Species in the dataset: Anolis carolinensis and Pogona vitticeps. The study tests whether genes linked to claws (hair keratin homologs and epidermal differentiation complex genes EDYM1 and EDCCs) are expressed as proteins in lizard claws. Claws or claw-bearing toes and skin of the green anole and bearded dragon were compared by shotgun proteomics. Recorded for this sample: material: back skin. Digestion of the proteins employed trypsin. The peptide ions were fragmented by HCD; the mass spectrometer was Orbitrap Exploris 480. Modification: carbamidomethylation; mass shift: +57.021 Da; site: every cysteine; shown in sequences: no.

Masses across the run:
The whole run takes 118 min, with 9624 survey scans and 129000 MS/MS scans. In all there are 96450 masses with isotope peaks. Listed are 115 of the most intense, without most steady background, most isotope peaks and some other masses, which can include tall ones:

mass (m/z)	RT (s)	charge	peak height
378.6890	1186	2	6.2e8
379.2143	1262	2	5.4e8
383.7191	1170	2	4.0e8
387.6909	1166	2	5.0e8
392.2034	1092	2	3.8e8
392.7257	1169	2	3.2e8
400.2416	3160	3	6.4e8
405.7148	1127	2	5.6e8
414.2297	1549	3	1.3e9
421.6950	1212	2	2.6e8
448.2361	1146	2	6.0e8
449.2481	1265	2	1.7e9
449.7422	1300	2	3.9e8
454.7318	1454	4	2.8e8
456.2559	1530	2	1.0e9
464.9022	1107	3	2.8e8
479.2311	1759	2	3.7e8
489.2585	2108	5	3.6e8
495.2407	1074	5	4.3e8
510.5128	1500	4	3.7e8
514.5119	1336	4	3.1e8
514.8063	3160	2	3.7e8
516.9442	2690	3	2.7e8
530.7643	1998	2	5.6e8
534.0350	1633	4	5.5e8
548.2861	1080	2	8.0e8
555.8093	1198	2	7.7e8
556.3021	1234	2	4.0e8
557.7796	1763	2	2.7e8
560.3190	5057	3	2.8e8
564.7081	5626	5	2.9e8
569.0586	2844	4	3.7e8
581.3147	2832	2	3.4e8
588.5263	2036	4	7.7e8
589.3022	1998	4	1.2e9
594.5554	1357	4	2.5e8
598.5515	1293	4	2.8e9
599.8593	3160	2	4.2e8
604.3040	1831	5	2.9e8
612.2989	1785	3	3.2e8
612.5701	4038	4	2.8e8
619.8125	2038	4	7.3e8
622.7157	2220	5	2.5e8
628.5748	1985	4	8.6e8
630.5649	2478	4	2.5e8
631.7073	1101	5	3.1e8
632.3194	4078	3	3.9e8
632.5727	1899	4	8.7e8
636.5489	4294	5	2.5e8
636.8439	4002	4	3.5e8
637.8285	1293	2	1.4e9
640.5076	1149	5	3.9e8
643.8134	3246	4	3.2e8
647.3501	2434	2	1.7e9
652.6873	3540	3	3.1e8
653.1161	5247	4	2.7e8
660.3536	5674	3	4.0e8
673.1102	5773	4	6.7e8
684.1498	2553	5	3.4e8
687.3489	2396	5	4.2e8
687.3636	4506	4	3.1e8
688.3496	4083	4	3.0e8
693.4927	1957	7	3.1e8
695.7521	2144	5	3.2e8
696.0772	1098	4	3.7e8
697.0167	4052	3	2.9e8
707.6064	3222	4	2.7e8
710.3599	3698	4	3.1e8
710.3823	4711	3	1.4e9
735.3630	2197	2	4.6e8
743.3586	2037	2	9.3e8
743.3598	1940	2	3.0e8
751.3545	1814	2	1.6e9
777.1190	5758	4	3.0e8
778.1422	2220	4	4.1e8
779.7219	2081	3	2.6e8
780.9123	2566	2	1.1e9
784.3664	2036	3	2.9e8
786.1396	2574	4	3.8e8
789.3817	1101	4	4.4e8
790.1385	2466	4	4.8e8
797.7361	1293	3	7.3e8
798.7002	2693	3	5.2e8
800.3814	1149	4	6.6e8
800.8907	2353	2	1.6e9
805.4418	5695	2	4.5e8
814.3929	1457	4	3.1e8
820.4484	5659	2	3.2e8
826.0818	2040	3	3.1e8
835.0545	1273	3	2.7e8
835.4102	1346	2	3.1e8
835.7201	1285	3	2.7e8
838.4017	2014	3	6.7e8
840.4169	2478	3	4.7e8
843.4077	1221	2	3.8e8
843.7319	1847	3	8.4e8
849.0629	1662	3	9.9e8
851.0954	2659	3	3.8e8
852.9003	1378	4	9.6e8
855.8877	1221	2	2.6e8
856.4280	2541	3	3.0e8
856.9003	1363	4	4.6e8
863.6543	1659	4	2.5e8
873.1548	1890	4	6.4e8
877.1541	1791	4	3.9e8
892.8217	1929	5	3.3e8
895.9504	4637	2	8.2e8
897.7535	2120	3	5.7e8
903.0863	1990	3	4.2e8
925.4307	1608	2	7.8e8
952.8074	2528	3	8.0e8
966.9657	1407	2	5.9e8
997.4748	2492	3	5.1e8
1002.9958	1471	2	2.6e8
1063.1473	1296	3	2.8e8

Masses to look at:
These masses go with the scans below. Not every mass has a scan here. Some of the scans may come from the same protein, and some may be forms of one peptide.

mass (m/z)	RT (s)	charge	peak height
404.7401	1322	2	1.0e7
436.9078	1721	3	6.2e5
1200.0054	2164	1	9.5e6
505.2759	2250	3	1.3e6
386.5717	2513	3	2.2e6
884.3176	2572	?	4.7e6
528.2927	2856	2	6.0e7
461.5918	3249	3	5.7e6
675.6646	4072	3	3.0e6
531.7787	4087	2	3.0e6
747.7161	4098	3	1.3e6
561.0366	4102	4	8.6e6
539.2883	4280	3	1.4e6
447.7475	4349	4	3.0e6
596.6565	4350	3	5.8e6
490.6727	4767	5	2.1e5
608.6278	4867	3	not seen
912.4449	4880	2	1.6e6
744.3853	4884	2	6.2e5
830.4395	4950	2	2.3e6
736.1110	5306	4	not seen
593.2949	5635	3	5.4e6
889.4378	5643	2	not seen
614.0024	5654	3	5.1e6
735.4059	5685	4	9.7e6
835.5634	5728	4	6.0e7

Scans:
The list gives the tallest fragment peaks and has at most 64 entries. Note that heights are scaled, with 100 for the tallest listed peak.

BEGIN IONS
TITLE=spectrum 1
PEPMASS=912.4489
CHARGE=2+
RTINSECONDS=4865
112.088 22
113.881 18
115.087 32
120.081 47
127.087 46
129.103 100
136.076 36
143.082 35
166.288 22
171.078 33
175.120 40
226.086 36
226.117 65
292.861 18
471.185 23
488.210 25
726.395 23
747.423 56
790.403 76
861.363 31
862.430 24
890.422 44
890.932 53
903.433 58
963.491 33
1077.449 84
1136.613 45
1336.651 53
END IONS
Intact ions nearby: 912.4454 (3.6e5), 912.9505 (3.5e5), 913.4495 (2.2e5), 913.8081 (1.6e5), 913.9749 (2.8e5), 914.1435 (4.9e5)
Ion assignments:
y1 +R 175.120
y6 747.423
y7 +D 862.430
y8 +T 963.491
y11 +PFE 1336.651
y13²⁺ +RS 790.403
b4 488.210
b7 +PFE 861.363
b9 +TD 1077.449
b4-NH3 471.185
precursor-H2O²⁺ 903.433
imm. R-NH3 112.088
imm. F 120.081
Call: (ac)-SDRSPFETDMLTLNR
How sure: fairly confident, 90%
Other candidates: nothing close
Source protein: Fructose-1,6-bisphosphatase isozyme 2 (LOC110085542, A0A6J0UN65)

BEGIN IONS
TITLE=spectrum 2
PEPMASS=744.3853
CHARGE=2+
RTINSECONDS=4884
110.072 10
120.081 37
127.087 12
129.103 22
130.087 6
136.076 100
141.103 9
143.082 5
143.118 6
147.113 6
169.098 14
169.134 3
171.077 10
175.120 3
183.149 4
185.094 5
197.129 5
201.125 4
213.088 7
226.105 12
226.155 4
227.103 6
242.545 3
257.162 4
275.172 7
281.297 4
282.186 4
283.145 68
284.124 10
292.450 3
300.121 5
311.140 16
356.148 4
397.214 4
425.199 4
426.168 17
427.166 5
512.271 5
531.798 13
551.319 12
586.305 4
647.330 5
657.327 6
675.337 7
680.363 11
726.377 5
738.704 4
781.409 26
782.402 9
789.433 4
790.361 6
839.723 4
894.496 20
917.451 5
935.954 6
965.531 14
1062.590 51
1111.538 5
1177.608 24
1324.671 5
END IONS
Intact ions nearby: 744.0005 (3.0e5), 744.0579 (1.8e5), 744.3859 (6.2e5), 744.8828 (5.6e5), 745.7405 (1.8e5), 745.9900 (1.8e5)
Ion assignments:
y1 +K 147.113
y2 +Q 275.172
y4 +YL 551.319
y5 +E 680.363
y6 +T 781.409
y7 +L 894.496
y8 +A 965.531
y9 +P 1062.590
y9²⁺ 531.798
y10 +D 1177.608
y11 +F 1324.671
b2 +YF 311.140
b3 +D 426.168
y1-H2O 129.103
y1-NH3 130.087
y2-H2O 257.162
a2 283.145
internal-PA-CO 141.103
internal-PA 169.098
internal-DP-CO 185.094
internal-DP 213.088
internal-DPA 284.124
internal-PALTE 512.271
internal-PALTEY 675.337
imm. F 120.081
imm. Y 136.076
Call: YFDPALTEYLQK
How sure: fairly confident, 90%
Other candidates: nothing close
Source protein: Fructose-1,6-bisphosphatase isozyme 2 (LOC110085542, A0A6J0UN65)

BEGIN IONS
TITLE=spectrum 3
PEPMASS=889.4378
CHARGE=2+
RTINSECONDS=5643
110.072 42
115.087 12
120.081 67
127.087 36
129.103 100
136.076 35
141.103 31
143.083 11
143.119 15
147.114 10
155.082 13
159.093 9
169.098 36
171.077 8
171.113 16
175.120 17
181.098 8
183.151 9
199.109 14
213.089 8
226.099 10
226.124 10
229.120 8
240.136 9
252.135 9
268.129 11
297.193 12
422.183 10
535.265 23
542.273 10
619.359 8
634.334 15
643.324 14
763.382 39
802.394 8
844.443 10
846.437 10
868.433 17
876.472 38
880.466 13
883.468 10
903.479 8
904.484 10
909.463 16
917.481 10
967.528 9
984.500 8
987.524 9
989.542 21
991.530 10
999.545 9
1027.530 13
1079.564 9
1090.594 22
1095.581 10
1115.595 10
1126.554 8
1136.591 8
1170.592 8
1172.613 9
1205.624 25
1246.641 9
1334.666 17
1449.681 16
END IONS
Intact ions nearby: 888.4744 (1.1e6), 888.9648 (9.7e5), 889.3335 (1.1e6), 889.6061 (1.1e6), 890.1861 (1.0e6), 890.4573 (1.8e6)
Ion assignments:
y1 +R 175.120
y3 +CS 422.183
y4 +I 535.265
y5 +V 634.334
y6 +E 763.382
y7 +I 876.472
y8 +L 989.542
y9 +T 1090.594
y10 +D 1205.624
y11 +E 1334.666
y12 +D 1449.681
b2 +GL 171.113
a2 143.119
Call: GLGTDEDTLIEVICSR
How sure: confident, 99%
Other candidates: nothing close
Source protein: Annexin (ANXA2, A0ABM5EYN8)

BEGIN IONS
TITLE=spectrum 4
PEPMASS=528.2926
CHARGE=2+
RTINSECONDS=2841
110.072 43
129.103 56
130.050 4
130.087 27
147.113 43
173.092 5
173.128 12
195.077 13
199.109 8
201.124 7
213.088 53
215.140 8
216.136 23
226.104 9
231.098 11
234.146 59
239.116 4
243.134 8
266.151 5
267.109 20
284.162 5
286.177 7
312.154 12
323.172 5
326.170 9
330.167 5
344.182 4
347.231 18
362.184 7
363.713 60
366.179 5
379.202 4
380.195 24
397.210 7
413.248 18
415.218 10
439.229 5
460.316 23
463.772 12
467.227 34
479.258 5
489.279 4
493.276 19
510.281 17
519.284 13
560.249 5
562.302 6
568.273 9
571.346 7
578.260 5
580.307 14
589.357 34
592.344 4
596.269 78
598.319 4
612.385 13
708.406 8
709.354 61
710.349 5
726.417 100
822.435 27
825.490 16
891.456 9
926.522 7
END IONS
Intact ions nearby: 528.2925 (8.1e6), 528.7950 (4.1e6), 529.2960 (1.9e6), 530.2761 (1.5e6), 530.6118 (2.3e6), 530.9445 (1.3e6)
Ion assignments:
y1 +K 147.113
y2 +S 234.146
y3 +L 347.231
y4 +I 460.316
y5 +E 589.357
y6 +H 726.417
y6²⁺ 363.713
y7 +V 825.490
y7²⁺ 413.248
y8 +T 926.522
y8²⁺ 463.772
b1 +(ac)-S 130.050
b2 +T 231.098
b3 +V 330.167
b4 +H 467.227
b5 +E 596.269
b6 +I 709.354
b7 +L 822.435
y1-H2O 129.103
y1-NH3 130.087
y2-H2O 216.136
y5-H2O 571.346
y5-H2O²⁺ 286.177
y6-H2O 708.406
b2-H2O 213.088
b3-H2O 312.154
b5-H2O 578.260
b8-H2O 891.456
a4 439.229
a5 568.273
precursor-H2O²⁺ 519.284
internal-TV-CO 173.128
internal-TV 201.124
internal-EI-CO 215.140
internal-HE-CO 239.116
internal-EI 243.134
internal-HE 267.109
internal-HEI-H2O 362.184
internal-VHE 366.179
internal-HEI 380.195
internal-HEIL 493.276
imm. H 110.072
Call: (ac)-STVHEILSK
How sure: confident, 99%
Other candidates: nothing close
Source protein: Annexin (ANXA2, A0ABM5EYN8)

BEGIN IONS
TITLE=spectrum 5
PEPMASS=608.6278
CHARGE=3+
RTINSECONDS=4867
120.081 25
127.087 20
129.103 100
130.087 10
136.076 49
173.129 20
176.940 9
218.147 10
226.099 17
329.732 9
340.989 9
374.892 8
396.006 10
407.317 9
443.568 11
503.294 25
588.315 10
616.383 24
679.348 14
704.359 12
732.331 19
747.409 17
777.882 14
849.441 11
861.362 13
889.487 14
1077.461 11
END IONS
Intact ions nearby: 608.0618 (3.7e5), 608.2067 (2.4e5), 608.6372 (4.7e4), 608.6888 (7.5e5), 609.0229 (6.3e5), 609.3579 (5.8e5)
The same neutral mass as scan 1, at another charge and at about the same time. Recurring here: scan 1's b7, b9 and y6.
Ion assignments:
y4 503.294
y5 +L 616.383
y6 +M 747.409
b6 732.331
b7 +E 861.362
b9 +TD 1077.461
imm. F 120.081
Call: (ac)-SDRSPFETDMLTLNR
How sure: fairly confident, 90%
Other candidates: nothing close
Source protein: Fructose-1,6-bisphosphatase isozyme 2 (LOC110085542, A0A6J0UN65)

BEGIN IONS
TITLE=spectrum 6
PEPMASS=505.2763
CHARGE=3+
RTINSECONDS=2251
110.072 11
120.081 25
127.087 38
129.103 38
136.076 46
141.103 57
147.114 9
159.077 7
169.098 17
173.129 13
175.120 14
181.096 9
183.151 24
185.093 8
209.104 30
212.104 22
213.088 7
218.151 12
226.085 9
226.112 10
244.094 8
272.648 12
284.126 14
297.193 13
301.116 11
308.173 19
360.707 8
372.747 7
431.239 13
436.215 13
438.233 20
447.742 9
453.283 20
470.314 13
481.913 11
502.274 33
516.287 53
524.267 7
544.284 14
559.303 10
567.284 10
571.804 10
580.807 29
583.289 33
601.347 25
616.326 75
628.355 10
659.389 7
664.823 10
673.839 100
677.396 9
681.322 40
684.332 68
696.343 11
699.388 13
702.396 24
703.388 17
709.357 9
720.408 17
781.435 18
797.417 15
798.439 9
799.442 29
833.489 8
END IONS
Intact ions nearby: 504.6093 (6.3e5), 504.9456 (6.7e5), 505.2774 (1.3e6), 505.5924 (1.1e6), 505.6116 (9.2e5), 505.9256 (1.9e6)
Ion assignments:
y1 +K 147.114
y2 +A 218.151
y4 +GY 438.233
y5 +E 567.284
y6 +N 681.322
b4 470.314
b6 +YS 720.408
b6²⁺ 360.707
b7 +I 833.489
y1-H2O 129.103
b2-NH3 169.098
b4-NH3 453.283
b6-H2O 702.396
b6-NH3 703.388
imm. Y 136.076
Call: KGK(carb)IYSINEGYAK
How sure: tentative, 45%
Other candidates: K(carb)GKIYSINEGYAK [tentative, 40%]; something unlisted [doubtful, 15%]
The doubt is over which residue is modified.
Source protein: Fructose-1,6-bisphosphatase isozyme 2 (LOC110085542, A0A6J0UN65)

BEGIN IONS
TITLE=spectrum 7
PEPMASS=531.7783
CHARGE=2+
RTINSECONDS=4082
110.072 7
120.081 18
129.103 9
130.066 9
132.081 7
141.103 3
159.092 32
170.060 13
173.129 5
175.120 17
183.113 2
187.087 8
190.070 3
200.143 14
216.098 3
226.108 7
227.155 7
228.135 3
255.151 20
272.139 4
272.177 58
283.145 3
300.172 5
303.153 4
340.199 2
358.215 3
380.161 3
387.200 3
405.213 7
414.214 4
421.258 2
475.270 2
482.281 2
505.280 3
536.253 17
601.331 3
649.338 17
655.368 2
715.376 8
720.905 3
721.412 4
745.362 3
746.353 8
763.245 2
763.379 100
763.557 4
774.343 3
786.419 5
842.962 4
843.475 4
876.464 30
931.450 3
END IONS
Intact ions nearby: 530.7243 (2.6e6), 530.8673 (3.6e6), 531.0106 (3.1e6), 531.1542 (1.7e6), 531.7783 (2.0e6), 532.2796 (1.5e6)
Ion assignments:
y1 +R 175.120
y3 +TE 405.213
y4 +M 536.253
y5 +I 649.338
y6 +N 763.379
y7 +I 876.464
b2 +WI 300.172
b3 +N 414.214
y3-H2O 387.200
y6-H2O 745.362
y6-NH3 746.353
a2 272.177
internal-IN 228.135
imm. W 159.092
Call: WINIMTER
How sure: confident, 99%
Other candidates: nothing close
Source protein: Annexin (ANXA2, A0ABM5EYN8)

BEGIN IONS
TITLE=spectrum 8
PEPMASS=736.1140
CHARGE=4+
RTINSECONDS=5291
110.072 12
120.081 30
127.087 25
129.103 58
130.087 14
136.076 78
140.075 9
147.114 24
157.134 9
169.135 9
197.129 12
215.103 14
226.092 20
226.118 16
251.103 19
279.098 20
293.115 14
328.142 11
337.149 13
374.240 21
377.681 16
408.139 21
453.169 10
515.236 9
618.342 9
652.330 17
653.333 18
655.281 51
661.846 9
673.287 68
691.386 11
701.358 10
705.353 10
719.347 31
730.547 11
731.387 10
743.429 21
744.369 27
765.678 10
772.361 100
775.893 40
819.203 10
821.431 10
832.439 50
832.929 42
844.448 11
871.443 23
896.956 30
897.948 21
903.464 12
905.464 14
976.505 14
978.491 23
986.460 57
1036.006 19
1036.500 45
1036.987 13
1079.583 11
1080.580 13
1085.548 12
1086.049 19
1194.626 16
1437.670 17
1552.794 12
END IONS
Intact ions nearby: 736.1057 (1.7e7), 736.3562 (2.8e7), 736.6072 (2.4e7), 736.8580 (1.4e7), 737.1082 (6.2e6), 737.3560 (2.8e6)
Ion assignments:
y1 +K 147.114
y4 +AGV 374.240
y6 +YD 652.330
y10 1079.583
y11 +D 1194.626
y12²⁺ +Q 661.846
y13 +D 1437.670
y13²⁺ 719.347
y14²⁺ +I 775.893
y15²⁺ +L 832.439
y16²⁺ +E 896.956
y17²⁺ +Y 978.491
y18²⁺ +D 1036.006
y19²⁺ +V 1085.548
b6 673.287
b6²⁺ 337.149
b7 +V 772.361
b8 +V 871.443
b9 +D 986.460
y1-H2O 129.103
y1-NH3 130.087
y12-NH3²⁺ 653.333
b6-H2O 655.281
b6-H2O²⁺ 328.142
b7-H2O²⁺ 377.681
b13-NH3²⁺ 744.369
internal-VD 215.103
internal-DY-CO 251.103
internal-DY 279.098
internal-YE 293.115
internal-DYE 408.139
imm. Y 136.076
y18²⁺ isotope 1036.500
y10 isotope 1080.580
y19²⁺ isotope 1086.049
Call: RNEDASVVDYELIDQDAKDLYDAGVK
How sure: confident, 99%
Other candidates: nothing close
Source protein: Annexin (ANXA2, A0ABM5EYN8)

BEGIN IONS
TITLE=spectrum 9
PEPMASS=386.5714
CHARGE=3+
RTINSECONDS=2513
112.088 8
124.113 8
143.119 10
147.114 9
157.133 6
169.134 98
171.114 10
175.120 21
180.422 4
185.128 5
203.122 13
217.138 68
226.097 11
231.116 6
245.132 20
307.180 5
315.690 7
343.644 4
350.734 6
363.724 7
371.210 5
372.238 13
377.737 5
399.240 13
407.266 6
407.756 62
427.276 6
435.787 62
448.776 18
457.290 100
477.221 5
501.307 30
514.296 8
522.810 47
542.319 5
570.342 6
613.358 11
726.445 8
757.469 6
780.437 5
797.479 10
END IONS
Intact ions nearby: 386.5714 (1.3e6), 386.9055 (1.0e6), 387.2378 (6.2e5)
Ion assignments:
y1 +R 175.120
y6²⁺ 372.238
y7²⁺ +A 407.756
y8²⁺ +V 457.290
y9²⁺ +M 522.810
b2 +LM 245.132
y4-NH3 542.319
y5-NH3 613.358
y5-NH3²⁺ 307.180
y6-NH3 726.445
y6-NH3²⁺ 363.724
y7-NH3 797.479
y7-NH3²⁺ 399.240
y8-NH3²⁺ 448.776
y9-NH3²⁺ 514.296
a2 217.138
internal-VA-CO 143.119
internal-AL-CO 157.133
internal-VA 171.114
internal-AL 185.128
internal-MV-CO 203.122
internal-MV 231.116
imm. R-NH3 112.088
Call: LMVALAK(carb)GRR
How sure: fairly confident, 90%
Other candidates: nothing close
Source protein: Annexin (ANXA2, A0ABM5EYN8)

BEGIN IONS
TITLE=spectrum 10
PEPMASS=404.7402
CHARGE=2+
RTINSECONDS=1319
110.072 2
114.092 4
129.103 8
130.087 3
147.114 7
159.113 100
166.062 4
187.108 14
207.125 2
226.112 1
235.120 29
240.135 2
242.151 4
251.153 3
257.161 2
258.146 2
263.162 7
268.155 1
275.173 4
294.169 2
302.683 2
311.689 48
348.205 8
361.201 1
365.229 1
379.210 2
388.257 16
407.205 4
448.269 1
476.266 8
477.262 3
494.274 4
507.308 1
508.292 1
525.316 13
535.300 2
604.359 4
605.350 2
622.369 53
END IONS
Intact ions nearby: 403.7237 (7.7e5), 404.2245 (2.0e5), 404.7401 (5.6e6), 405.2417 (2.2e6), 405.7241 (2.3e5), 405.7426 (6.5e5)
Ion assignments:
y1 +K 147.114
y2 +Q 275.173
y3 +L 388.257
y4 +H 525.316
y4²⁺ 263.162
y5 +P 622.369
y5²⁺ 311.689
b2 +SV 187.108
y1-H2O 129.103
y1-NH3 130.087
y2-H2O 257.161
y2-NH3 258.146
y4-H2O 507.308
y4-NH3 508.292
a2 159.113
internal-PH-CO 207.125
internal-PH 235.120
internal-LQ 242.151
internal-HL 251.153
internal-PHL 348.205
internal-HLQ 379.210
internal-PHLQ 476.266
imm. H 110.072
Call: SVPHLQK
How sure: confident, 98%
Other candidates: nothing close
Source protein: Annexin (ANXA2, A0ABM5EYN8)

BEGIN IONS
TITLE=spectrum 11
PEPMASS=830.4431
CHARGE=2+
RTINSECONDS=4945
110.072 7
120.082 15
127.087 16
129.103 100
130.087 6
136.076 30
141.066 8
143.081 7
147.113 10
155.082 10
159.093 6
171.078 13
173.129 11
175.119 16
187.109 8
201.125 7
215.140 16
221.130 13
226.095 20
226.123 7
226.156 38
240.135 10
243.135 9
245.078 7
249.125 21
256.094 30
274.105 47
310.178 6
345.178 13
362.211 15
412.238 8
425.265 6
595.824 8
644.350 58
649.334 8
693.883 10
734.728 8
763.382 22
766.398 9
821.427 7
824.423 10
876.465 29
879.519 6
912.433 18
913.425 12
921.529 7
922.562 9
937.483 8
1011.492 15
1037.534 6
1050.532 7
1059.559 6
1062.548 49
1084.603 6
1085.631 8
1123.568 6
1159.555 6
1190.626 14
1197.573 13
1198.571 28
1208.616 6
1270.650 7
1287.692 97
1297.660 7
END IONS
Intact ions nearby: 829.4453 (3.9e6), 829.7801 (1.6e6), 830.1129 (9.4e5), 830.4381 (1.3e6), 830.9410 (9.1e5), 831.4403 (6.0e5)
Relative to scan 7, this peptide measures about 597.33 Da heavier. The peaks in common include scan 7's y1, y5, y6 and y7.
Ion assignments:
y1 +R 175.119
y5 649.334
y6 +N 763.382
y7 +I 876.465
y8 +W 1062.548
y9 +K 1190.626
y9²⁺ 595.824
y10 +P 1287.692
y10²⁺ 644.350
y11²⁺ +V 693.883
b3 +GTD 274.105
y10-NH3 1270.650
b2-H2O 141.066
b3-H2O 256.094
b7-H2O 766.398
precursor-H2O²⁺ 821.427
internal-PK 226.156
internal-PKW 412.238
imm. W 159.093
Call: GTDVPKWINIMTER
How sure: fairly confident, 90%
Other candidates: nothing close
Source protein: Annexin (ANXA2, A0ABM5EYN8)

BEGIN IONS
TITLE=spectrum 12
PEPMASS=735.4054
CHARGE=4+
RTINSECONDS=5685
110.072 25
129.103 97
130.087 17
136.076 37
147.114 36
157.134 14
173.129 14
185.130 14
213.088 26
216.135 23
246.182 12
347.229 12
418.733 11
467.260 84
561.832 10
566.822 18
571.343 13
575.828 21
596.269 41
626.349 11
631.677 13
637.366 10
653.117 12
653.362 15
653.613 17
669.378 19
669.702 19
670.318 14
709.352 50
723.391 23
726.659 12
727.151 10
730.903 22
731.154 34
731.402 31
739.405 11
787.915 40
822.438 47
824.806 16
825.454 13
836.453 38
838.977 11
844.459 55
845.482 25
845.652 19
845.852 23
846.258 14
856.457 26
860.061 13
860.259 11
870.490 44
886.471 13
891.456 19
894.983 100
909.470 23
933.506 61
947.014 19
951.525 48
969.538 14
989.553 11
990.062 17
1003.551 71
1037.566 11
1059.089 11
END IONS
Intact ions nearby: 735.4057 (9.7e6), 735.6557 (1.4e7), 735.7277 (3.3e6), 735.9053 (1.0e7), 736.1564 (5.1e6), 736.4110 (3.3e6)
Compared with scan 4, this peptide measures about 1883.02 Da heavier. The peaks in common include that scan's b5, b6, b7 and y1.
Ion assignments:
y1 +K 147.114
y2 +V 246.182
y3 +T 347.229
y7 739.405
y8 +P 836.453
y8²⁺ 418.733
y9 +P 933.506
y9²⁺ 467.260
y12²⁺ +RAI 637.366
y14²⁺ +GD 723.391
y15²⁺ +E 787.915
y16²⁺ +L 844.459
y17²⁺ +T 894.983
y18²⁺ +L 951.525
y20²⁺ +SK 1059.089
y23³⁺ +EIL 824.806
y24³⁺ +H 870.490
y24⁴⁺ 653.117
b5 596.269
b6 +I 709.352
b7 +L 822.438
b8 +S 909.470
b9 +K 1037.566
b10²⁺ +L 575.828
b11²⁺ +T 626.349
b17²⁺ 947.014
b17³⁺ 631.677
b18²⁺ +I 1003.551
b18³⁺ 669.378
y1-H2O 129.103
y1-NH3 130.087
y17-NH3²⁺ 886.471
b2-H2O 213.088
b8-H2O 891.456
b10-H2O²⁺ 566.822
precursor-H2O⁴⁺ 730.903
precursor-NH3⁴⁺ 731.154
internal-AI-CO 157.134
internal-AI 185.130
internal-SK 216.135
imm. H 110.072
imm. Y 136.076
y24⁴⁺ isotope 653.362
y24⁴⁺ 2nd isotope 653.613
precursor-NH3⁴⁺ isotope 731.402
Call: (ac)-STVHEILSKLTLEGDRAIPPSAYATVK
How sure: confident, 99%
Other candidates: nothing close
Source protein: Annexin (ANXA2, A0ABM5EYN8)

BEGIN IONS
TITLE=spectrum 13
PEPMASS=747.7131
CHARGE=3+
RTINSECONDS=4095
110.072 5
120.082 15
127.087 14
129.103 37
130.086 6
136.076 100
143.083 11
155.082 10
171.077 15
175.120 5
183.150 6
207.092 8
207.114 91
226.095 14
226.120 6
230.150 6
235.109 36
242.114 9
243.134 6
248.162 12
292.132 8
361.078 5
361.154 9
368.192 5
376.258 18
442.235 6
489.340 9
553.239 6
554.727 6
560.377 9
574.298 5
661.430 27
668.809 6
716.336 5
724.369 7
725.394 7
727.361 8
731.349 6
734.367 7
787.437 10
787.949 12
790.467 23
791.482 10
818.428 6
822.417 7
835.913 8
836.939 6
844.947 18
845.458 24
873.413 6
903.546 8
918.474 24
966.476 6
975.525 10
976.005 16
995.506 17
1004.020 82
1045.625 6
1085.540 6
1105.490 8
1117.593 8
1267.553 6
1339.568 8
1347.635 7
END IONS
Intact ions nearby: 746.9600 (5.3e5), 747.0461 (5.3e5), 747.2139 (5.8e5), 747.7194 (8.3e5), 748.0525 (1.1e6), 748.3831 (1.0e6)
Ion assignments:
y2 +TK 248.162
y3 +K 376.258
y4 +I 489.340
y5 +A 560.377
y6 +T 661.430
y7 +E 790.467
y8 +L 903.546
y10 +AA 1045.625
y15²⁺ 787.437
y16²⁺ +D 844.947
y17²⁺ +F 918.474
y19²⁺ +GN 1004.020
y20²⁺ +Y 1085.540
b2 +AY 235.109
b3 +G 292.132
b5 +NF 553.239
b12 1267.553
y1-H2O 129.103
y1-NH3 130.086
y2-H2O 230.150
y18-H2O²⁺ 966.476
y19-NH3²⁺ 995.506
b10-NH3²⁺ 554.727
a2 207.114
internal-AA 143.083
internal-LE 243.134
imm. F 120.082
imm. Y 136.076
Call: AYGNFDADRDAAALETAIKTK
How sure: confident, 99%
Other candidates: nothing close
Source protein: Annexin (ANXA2, A0ABM5EYN8)

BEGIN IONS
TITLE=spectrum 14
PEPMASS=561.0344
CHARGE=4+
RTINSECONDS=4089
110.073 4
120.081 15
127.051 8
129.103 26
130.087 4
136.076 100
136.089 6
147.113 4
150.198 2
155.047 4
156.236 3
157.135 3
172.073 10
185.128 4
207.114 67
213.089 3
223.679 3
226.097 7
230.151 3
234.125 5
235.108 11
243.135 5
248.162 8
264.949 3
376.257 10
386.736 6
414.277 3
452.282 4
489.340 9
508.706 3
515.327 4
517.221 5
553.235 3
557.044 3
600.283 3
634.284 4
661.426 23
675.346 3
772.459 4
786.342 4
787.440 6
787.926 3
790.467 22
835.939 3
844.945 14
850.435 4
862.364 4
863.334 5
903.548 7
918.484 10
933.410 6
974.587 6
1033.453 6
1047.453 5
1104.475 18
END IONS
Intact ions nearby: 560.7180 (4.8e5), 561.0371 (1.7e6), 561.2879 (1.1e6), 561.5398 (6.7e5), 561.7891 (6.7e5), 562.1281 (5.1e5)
The same neutral mass as scan 13, at another charge and at about the same time. Shared peaks include that scan's y3, y4, y6, y7, y8, y15²⁺, y16²⁺ and y17²⁺.
Ion assignments:
y1 +K 147.113
y2 +T 248.162
y3 +K 376.257
y4 +I 489.340
y6 +TA 661.426
y7 +E 790.467
y8 +L 903.548
y8²⁺ 452.282
y9 +A 974.587
y15²⁺ 787.440
y16²⁺ +D 844.945
y17²⁺ +F 918.484
b2 +AY 235.108
b5 +GNF 553.235
y1-H2O 129.103
y1-NH3 130.087
y2-H2O 230.151
y7-H2O 772.459
y7-H2O²⁺ 386.736
y16-H2O²⁺ 835.939
a2 207.114
internal-AL-CO 157.135
internal-GN 172.073
internal-AL 185.128
internal-LE 243.135
imm. F 120.081
imm. Y 136.076
Call: AYGNFDADRDAAALETAIKTK
How sure: confident, 99%
Other candidates: nothing close
Source protein: Annexin (ANXA2, A0ABM5EYN8)

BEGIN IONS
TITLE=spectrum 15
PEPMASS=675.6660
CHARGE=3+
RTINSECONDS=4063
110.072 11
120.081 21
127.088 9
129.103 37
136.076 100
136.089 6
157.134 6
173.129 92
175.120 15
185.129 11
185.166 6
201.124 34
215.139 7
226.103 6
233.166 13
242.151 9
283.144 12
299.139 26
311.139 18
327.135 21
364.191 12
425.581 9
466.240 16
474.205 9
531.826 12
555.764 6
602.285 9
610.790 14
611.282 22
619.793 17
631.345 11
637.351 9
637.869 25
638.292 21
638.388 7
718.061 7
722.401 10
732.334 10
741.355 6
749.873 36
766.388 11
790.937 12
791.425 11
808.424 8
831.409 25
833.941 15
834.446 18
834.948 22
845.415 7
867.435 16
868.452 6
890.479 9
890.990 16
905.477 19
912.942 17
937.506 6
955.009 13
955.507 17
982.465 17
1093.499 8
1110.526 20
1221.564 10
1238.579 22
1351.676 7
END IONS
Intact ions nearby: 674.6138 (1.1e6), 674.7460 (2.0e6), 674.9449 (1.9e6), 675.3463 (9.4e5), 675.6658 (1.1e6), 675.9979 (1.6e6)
Ion assignments:
y1 +R 175.120
y3 +YQ 466.240
y5 +GD 638.292
y6 +K 766.388
y7 +T 867.435
y8 +D 982.465
y9 +Q 1110.526
y9²⁺ 555.764
y10 +Q 1238.579
y10²⁺ 619.793
y11 +I 1351.676
y12²⁺ +F 749.873
y13²⁺ +Y 831.409
y14²⁺ +Y 912.942
b2 +SL 201.124
b3 +Y 364.191
y5-NH3²⁺ 311.139
y9-NH3 1093.499
y10-NH3 1221.564
y10-H2O²⁺ 610.790
y10-NH3²⁺ 611.282
y12-NH3²⁺ 741.355
a2 173.129
internal-IQ 242.151
internal-YY-CO 299.139
internal-YY 327.135
internal-YYF 474.205
imm. F 120.081
imm. Y 136.076
Call: SLYYFIQQDTKGDYQR
How sure: confident, 99%
Other candidates: nothing close
Source protein: Annexin (ANXA2, A0ABM5EYN8)

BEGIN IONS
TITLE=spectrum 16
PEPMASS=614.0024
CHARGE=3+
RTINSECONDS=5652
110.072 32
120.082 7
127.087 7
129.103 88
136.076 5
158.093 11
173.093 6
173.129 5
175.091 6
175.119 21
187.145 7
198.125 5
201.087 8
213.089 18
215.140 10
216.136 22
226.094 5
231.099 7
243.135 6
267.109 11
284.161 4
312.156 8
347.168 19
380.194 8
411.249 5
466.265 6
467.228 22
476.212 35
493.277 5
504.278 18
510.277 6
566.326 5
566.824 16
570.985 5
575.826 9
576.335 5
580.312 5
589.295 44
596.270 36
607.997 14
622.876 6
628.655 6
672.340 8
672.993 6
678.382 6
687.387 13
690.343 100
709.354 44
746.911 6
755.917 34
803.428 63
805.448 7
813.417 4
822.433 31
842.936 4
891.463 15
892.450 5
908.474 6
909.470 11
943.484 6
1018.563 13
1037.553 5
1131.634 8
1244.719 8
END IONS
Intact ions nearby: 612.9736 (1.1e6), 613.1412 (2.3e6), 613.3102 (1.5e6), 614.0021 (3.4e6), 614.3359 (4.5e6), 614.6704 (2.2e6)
Against scan 4, this peptide measures about 784.41 Da heavier. The peaks in common include scan 4's b2, b4, b5, b6 and b7. Moved by the same mass, divided by the ion's charge: scan 4's y2 to 1018.563 (y9 here), y3 to 1131.634 (y10 here), y4 to 1244.719 (y11 here), y6²⁺ to 755.917 (y13²⁺ here), y7²⁺ to 805.448 (y14²⁺ here).
Ion assignments:
y1 +R 175.119
y3 +GD 347.168
y4 +E 476.212
y5 +L 589.295
y6 +T 690.343
y7 +L 803.428
y8²⁺ +K 466.265
y9 +S 1018.563
y10 +L 1131.634
y10²⁺ 566.326
y11 +I 1244.719
y11²⁺ 622.876
y12²⁺ +E 687.387
y13²⁺ +H 755.917
y13³⁺ 504.278
y14²⁺ +V 805.448
y15³⁺ +T 570.985
b2 +(ac)-ST 231.099
b4 +VH 467.228
b5 +E 596.270
b6 +I 709.354
b7 +L 822.433
b8 +S 909.470
b9 +K 1037.553
b10²⁺ +L 575.826
y1-NH3 158.093
y6-H2O 672.340
y12-H2O²⁺ 678.382
y13-H2O²⁺ 746.911
b2-H2O 213.089
b3-H2O 312.156
b8-H2O 891.463
b9-H2O²⁺ 510.277
b10-H2O²⁺ 566.824
precursor-H2O³⁺ 607.997
internal-LT-CO 187.145
internal-SK-H2O 198.125
internal-LT 215.140
internal-SK 216.136
internal-EI 243.135
internal-HE 267.109
internal-HEI 380.194
internal-HEIL 493.277
imm. H 110.072
Call: (ac)-STVHEILSKLTLEGDR
How sure: confident, 99%
Other candidates: nothing close
Source protein: Annexin (ANXA2, A0ABM5EYN8)

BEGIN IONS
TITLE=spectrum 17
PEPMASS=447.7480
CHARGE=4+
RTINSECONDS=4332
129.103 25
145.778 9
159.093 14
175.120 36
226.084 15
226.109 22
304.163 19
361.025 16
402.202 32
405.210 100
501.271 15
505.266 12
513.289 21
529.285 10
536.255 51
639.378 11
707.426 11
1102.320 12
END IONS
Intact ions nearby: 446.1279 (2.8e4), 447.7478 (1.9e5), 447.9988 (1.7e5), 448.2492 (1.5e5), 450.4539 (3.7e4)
Against scan 7, this peptide measures about 725.42 Da heavier. Shared peaks include scan 7's y1, y3 and y4.
Ion assignments:
y1 +R 175.120
y2 +E 304.163
y3 +T 405.210
y4 +M 536.255
b4 402.202
b5 +V 501.271
b9²⁺ 513.289
imm. W 159.093
Call: KGTDVPKWINIMTER
How sure: fairly confident, 90%
Other candidates: nothing close
Source protein: Annexin (ANXA2, A0ABM5EYN8)

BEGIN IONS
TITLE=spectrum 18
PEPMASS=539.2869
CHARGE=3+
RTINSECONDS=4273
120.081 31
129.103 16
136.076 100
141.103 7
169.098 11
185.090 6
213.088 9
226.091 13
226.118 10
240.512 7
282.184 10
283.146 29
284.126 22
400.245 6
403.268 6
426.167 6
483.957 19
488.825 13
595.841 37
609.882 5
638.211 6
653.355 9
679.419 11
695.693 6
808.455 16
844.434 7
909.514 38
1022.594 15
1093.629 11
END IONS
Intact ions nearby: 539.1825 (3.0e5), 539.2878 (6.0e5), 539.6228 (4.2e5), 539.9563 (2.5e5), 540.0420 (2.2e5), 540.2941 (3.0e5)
Relative to scan 2, this peptide measures about 128.08 Da heavier. Recurring here: scan 2's b3. Moved by the same mass, divided by the ion's charge: scan 2's y5 to 808.455 (y6 here), y7 to 1022.594 (y8 here), y8 to 1093.629 (y9 here), y9²⁺ to 595.841 (y10²⁺ here).
Ion assignments:
y3 +QKK 403.268
y5 +YL 679.419
y6 +E 808.455
y7 +T 909.514
y8 +L 1022.594
y9 +A 1093.629
y10²⁺ +P 595.841
y11²⁺ +D 653.355
b3 +YFD 426.167
y1-H2O 129.103
a2 283.146
internal-PA-CO 141.103
internal-PA 169.098
internal-DP 213.088
internal-PAL 282.184
internal-DPA 284.126
imm. F 120.081
imm. Y 136.076
Call: YFDPALTEYLQKK
How sure: confident, 99%
Other candidates: nothing close
Source protein: Fructose-1,6-bisphosphatase isozyme 2 (LOC110085542, A0A6J0UN65)

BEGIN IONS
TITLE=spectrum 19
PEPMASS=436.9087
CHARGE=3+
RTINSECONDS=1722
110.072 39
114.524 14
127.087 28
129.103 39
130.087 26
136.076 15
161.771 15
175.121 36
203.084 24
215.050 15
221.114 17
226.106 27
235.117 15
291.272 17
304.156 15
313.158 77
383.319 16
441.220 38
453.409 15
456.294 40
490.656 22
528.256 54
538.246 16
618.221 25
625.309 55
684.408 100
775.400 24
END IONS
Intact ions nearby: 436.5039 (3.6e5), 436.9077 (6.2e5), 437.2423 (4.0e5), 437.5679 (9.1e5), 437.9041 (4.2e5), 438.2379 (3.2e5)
Ion assignments:
y1 +R 175.121
y2 +E 304.156
y3 +H 441.220
y3²⁺ 221.114
y4 +S 528.256
y5 +P 625.309
y5²⁺ 313.158
b4 456.294
b6 +LD 684.408
b2-NH3²⁺ 127.087
imm. H 110.072
Call: RLVSLDPSHER
How sure: confident, 99%
Other candidates: nothing close
Source protein: procollagen-proline 4-dioxygenase (P4HA2, A0ABM5FLK5)

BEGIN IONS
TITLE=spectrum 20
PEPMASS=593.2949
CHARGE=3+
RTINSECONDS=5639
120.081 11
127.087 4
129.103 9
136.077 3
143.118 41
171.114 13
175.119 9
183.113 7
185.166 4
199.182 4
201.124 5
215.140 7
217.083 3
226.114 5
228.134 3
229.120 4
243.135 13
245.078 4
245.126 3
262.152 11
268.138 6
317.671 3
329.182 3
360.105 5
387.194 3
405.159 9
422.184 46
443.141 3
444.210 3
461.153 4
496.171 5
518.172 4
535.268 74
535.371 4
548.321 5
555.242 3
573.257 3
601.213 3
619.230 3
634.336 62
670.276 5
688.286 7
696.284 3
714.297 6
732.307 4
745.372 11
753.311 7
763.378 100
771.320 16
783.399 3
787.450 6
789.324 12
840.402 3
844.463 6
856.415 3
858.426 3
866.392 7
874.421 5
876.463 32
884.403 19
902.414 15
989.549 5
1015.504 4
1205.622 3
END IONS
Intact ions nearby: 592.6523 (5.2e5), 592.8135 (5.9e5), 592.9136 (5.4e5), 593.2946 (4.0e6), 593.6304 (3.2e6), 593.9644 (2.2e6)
The same neutral mass as scan 3, in a different charge state and at about the same time. Shared peaks include scan 3's y1, y3, y4, y5, y6, y7, y8 and y10.
Ion assignments:
y1 +R 175.119
y2 +S 262.152
y3 +C 422.184
y4 +I 535.268
y4²⁺ 268.138
y5 +V 634.336
y5²⁺ 317.671
y6 +E 763.378
y7 +I 876.463
y8 +L 989.549
y10 +DT 1205.622
b2 +GL 171.114
b3 +G 228.134
b4 +T 329.182
b5 +D 444.210
b6 +E 573.257
b7 +D 688.286
b8 +T 789.324
b9 +L 902.414
b10 +I 1015.504
y2-NH3 245.126
y3-NH3 405.159
y6-H2O 745.372
b6-H2O 555.242
b7-H2O 670.276
b8-H2O 771.320
b9-H2O 884.403
a2 143.118
a9 874.421
internal-EV-CO 201.124
internal-TL 215.140
internal-TD 217.083
internal-EV 229.120
internal-IE 243.135
internal-DE 245.078
internal-DED 360.105
internal-TDED 461.153
Call: GLGTDEDTLIEVICSR
How sure: confident, 99%
Other candidates: nothing close
Source protein: Annexin (ANXA2, A0ABM5EYN8)

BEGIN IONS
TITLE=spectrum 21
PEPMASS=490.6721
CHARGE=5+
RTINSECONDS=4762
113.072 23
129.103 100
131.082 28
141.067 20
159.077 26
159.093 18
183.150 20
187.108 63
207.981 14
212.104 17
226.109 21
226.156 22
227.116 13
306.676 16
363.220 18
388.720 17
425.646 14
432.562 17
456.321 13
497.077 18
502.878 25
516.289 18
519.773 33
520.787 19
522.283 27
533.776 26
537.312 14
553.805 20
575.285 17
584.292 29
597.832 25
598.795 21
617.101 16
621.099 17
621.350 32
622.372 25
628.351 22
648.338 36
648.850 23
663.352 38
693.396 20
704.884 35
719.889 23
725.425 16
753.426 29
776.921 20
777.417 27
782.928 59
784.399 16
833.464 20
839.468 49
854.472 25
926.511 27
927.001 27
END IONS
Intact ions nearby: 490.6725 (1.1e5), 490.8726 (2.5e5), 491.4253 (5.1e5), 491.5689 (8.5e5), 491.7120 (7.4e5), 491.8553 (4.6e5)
Ion assignments:
y5 622.372
y10²⁺ 597.832
y11²⁺ +M 663.352
y12²⁺ +I 719.889
y13²⁺ +N 776.921
y14²⁺ +I 833.464
y15²⁺ +W 926.511
b2 +GT 159.077
b7 784.399
y1-H2O 129.103
b2-H2O 141.067
b10-H2O²⁺ 553.805
a2 131.082
imm. W 159.093
y13²⁺ isotope 777.417
Call: GTDVPKWINIMTERSVPHLQK
How sure: fairly confident, 90%
Other candidates: nothing close
Source protein: Annexin (ANXA2, A0ABM5EYN8)

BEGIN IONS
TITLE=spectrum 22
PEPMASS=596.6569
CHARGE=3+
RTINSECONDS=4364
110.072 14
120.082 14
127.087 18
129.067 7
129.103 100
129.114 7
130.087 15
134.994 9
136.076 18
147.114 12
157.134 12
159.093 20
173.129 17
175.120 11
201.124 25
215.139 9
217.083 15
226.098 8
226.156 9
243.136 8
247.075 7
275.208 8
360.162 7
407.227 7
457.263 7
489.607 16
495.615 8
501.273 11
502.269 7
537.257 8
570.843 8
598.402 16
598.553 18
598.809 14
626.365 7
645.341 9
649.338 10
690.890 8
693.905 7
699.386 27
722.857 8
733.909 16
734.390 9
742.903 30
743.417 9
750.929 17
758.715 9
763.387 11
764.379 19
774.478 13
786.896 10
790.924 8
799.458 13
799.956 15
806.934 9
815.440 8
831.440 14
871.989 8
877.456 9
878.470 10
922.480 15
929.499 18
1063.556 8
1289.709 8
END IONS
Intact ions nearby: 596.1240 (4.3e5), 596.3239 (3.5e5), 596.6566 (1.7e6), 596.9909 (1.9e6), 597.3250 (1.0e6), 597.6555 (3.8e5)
Against scan 11, the neutral mass is about 128.08 Da heavier. The peaks in common include scan 11's y1, y5 and y6.
Ion assignments:
y1 +R 175.120
y5 649.338
y6 +N 763.387
b5 501.273
b13²⁺ 742.903
b13-H2O²⁺ 733.909
b13-NH3²⁺ 734.390
imm. R 129.114
imm. W 159.093
Call: KGTDVPKWINIMTER
How sure: fairly confident, 90%
Other candidates: nothing close
Source protein: Annexin (ANXA2, A0ABM5EYN8)

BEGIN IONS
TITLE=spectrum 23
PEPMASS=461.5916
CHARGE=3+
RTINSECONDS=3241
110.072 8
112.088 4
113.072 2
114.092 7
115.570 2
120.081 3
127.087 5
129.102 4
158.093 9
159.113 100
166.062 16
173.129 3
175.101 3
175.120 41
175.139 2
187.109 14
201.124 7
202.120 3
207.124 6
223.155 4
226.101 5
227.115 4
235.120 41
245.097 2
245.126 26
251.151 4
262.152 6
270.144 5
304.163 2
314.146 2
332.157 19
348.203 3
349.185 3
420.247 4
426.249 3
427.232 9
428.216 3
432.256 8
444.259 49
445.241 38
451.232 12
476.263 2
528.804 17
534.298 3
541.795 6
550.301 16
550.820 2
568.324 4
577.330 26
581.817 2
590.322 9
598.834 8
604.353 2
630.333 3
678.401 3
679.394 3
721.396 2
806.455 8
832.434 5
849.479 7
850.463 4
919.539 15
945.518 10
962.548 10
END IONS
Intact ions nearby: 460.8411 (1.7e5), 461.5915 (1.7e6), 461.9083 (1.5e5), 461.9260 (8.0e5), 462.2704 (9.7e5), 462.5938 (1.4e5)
Ion assignments: no assignments
Call: no reliable match

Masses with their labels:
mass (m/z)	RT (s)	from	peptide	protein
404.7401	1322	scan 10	SVPHLQK	ANXA2
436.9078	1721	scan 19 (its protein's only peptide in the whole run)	RLVSLDPSHER	P4HA2 (rests on one peptide)
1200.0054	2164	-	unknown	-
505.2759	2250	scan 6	KGK(carb)IYSINEGYAK (site uncertain)	Fructose-1,6-bisphosphatase isozyme 2 (A0A6J0UN65)
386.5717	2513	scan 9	LMVALAK(carb)GRR	ANXA2
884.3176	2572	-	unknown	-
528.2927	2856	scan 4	(ac)-STVHEILSK	ANXA2
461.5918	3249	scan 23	unknown	-
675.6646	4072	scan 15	SLYYFIQQDTKGDYQR	ANXA2
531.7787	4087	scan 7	WINIMTER	ANXA2
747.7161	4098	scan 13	AYGNFDADRDAAALETAIKTK	ANXA2
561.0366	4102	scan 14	AYGNFDADRDAAALETAIKTK	ANXA2
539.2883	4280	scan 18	YFDPALTEYLQKK	Fructose-1,6-bisphosphatase isozyme 2 (A0A6J0UN65)
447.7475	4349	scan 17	KGTDVPKWINIMTER	ANXA2
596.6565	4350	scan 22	KGTDVPKWINIMTER	ANXA2
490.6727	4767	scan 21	GTDVPKWINIMTERSVPHLQK	ANXA2
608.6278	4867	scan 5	(ac)-SDRSPFETDMLTLNR	Fructose-1,6-bisphosphatase isozyme 2 (A0A6J0UN65)
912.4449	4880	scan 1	(ac)-SDRSPFETDMLTLNR	Fructose-1,6-bisphosphatase isozyme 2 (A0A6J0UN65)
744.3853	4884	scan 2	YFDPALTEYLQK	Fructose-1,6-bisphosphatase isozyme 2 (A0A6J0UN65)
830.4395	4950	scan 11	GTDVPKWINIMTER	ANXA2
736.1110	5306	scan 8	RNEDASVVDYELIDQDAKDLYDAGVK	ANXA2
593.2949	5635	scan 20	GLGTDEDTLIEVICSR	ANXA2
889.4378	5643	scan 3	GLGTDEDTLIEVICSR	ANXA2
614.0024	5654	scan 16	(ac)-STVHEILSKLTLEGDR	ANXA2
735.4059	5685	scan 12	(ac)-STVHEILSKLTLEGDRAIPPSAYATVK	ANXA2
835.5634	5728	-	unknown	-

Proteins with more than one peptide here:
- Scans 1, 2, 5, 6 and 18: 4 peptides of Fructose-1,6-bisphosphatase isozyme 2 (LOC110085542, A0A6J0UN65). These scans cover residues 2-16 and 207-232 of its 340 residues.
- Scans 3, 4, 7, 8, 9, 10, 11, 12, 13, 14, 15, 16, 17, 20, 21 and 22: 13 peptides of Annexin (ANXA2, A0ABM5EYN8). These scans cover residues 2-49, 120-135, 170-204, 206-227 and 314-329 of its 339 residues.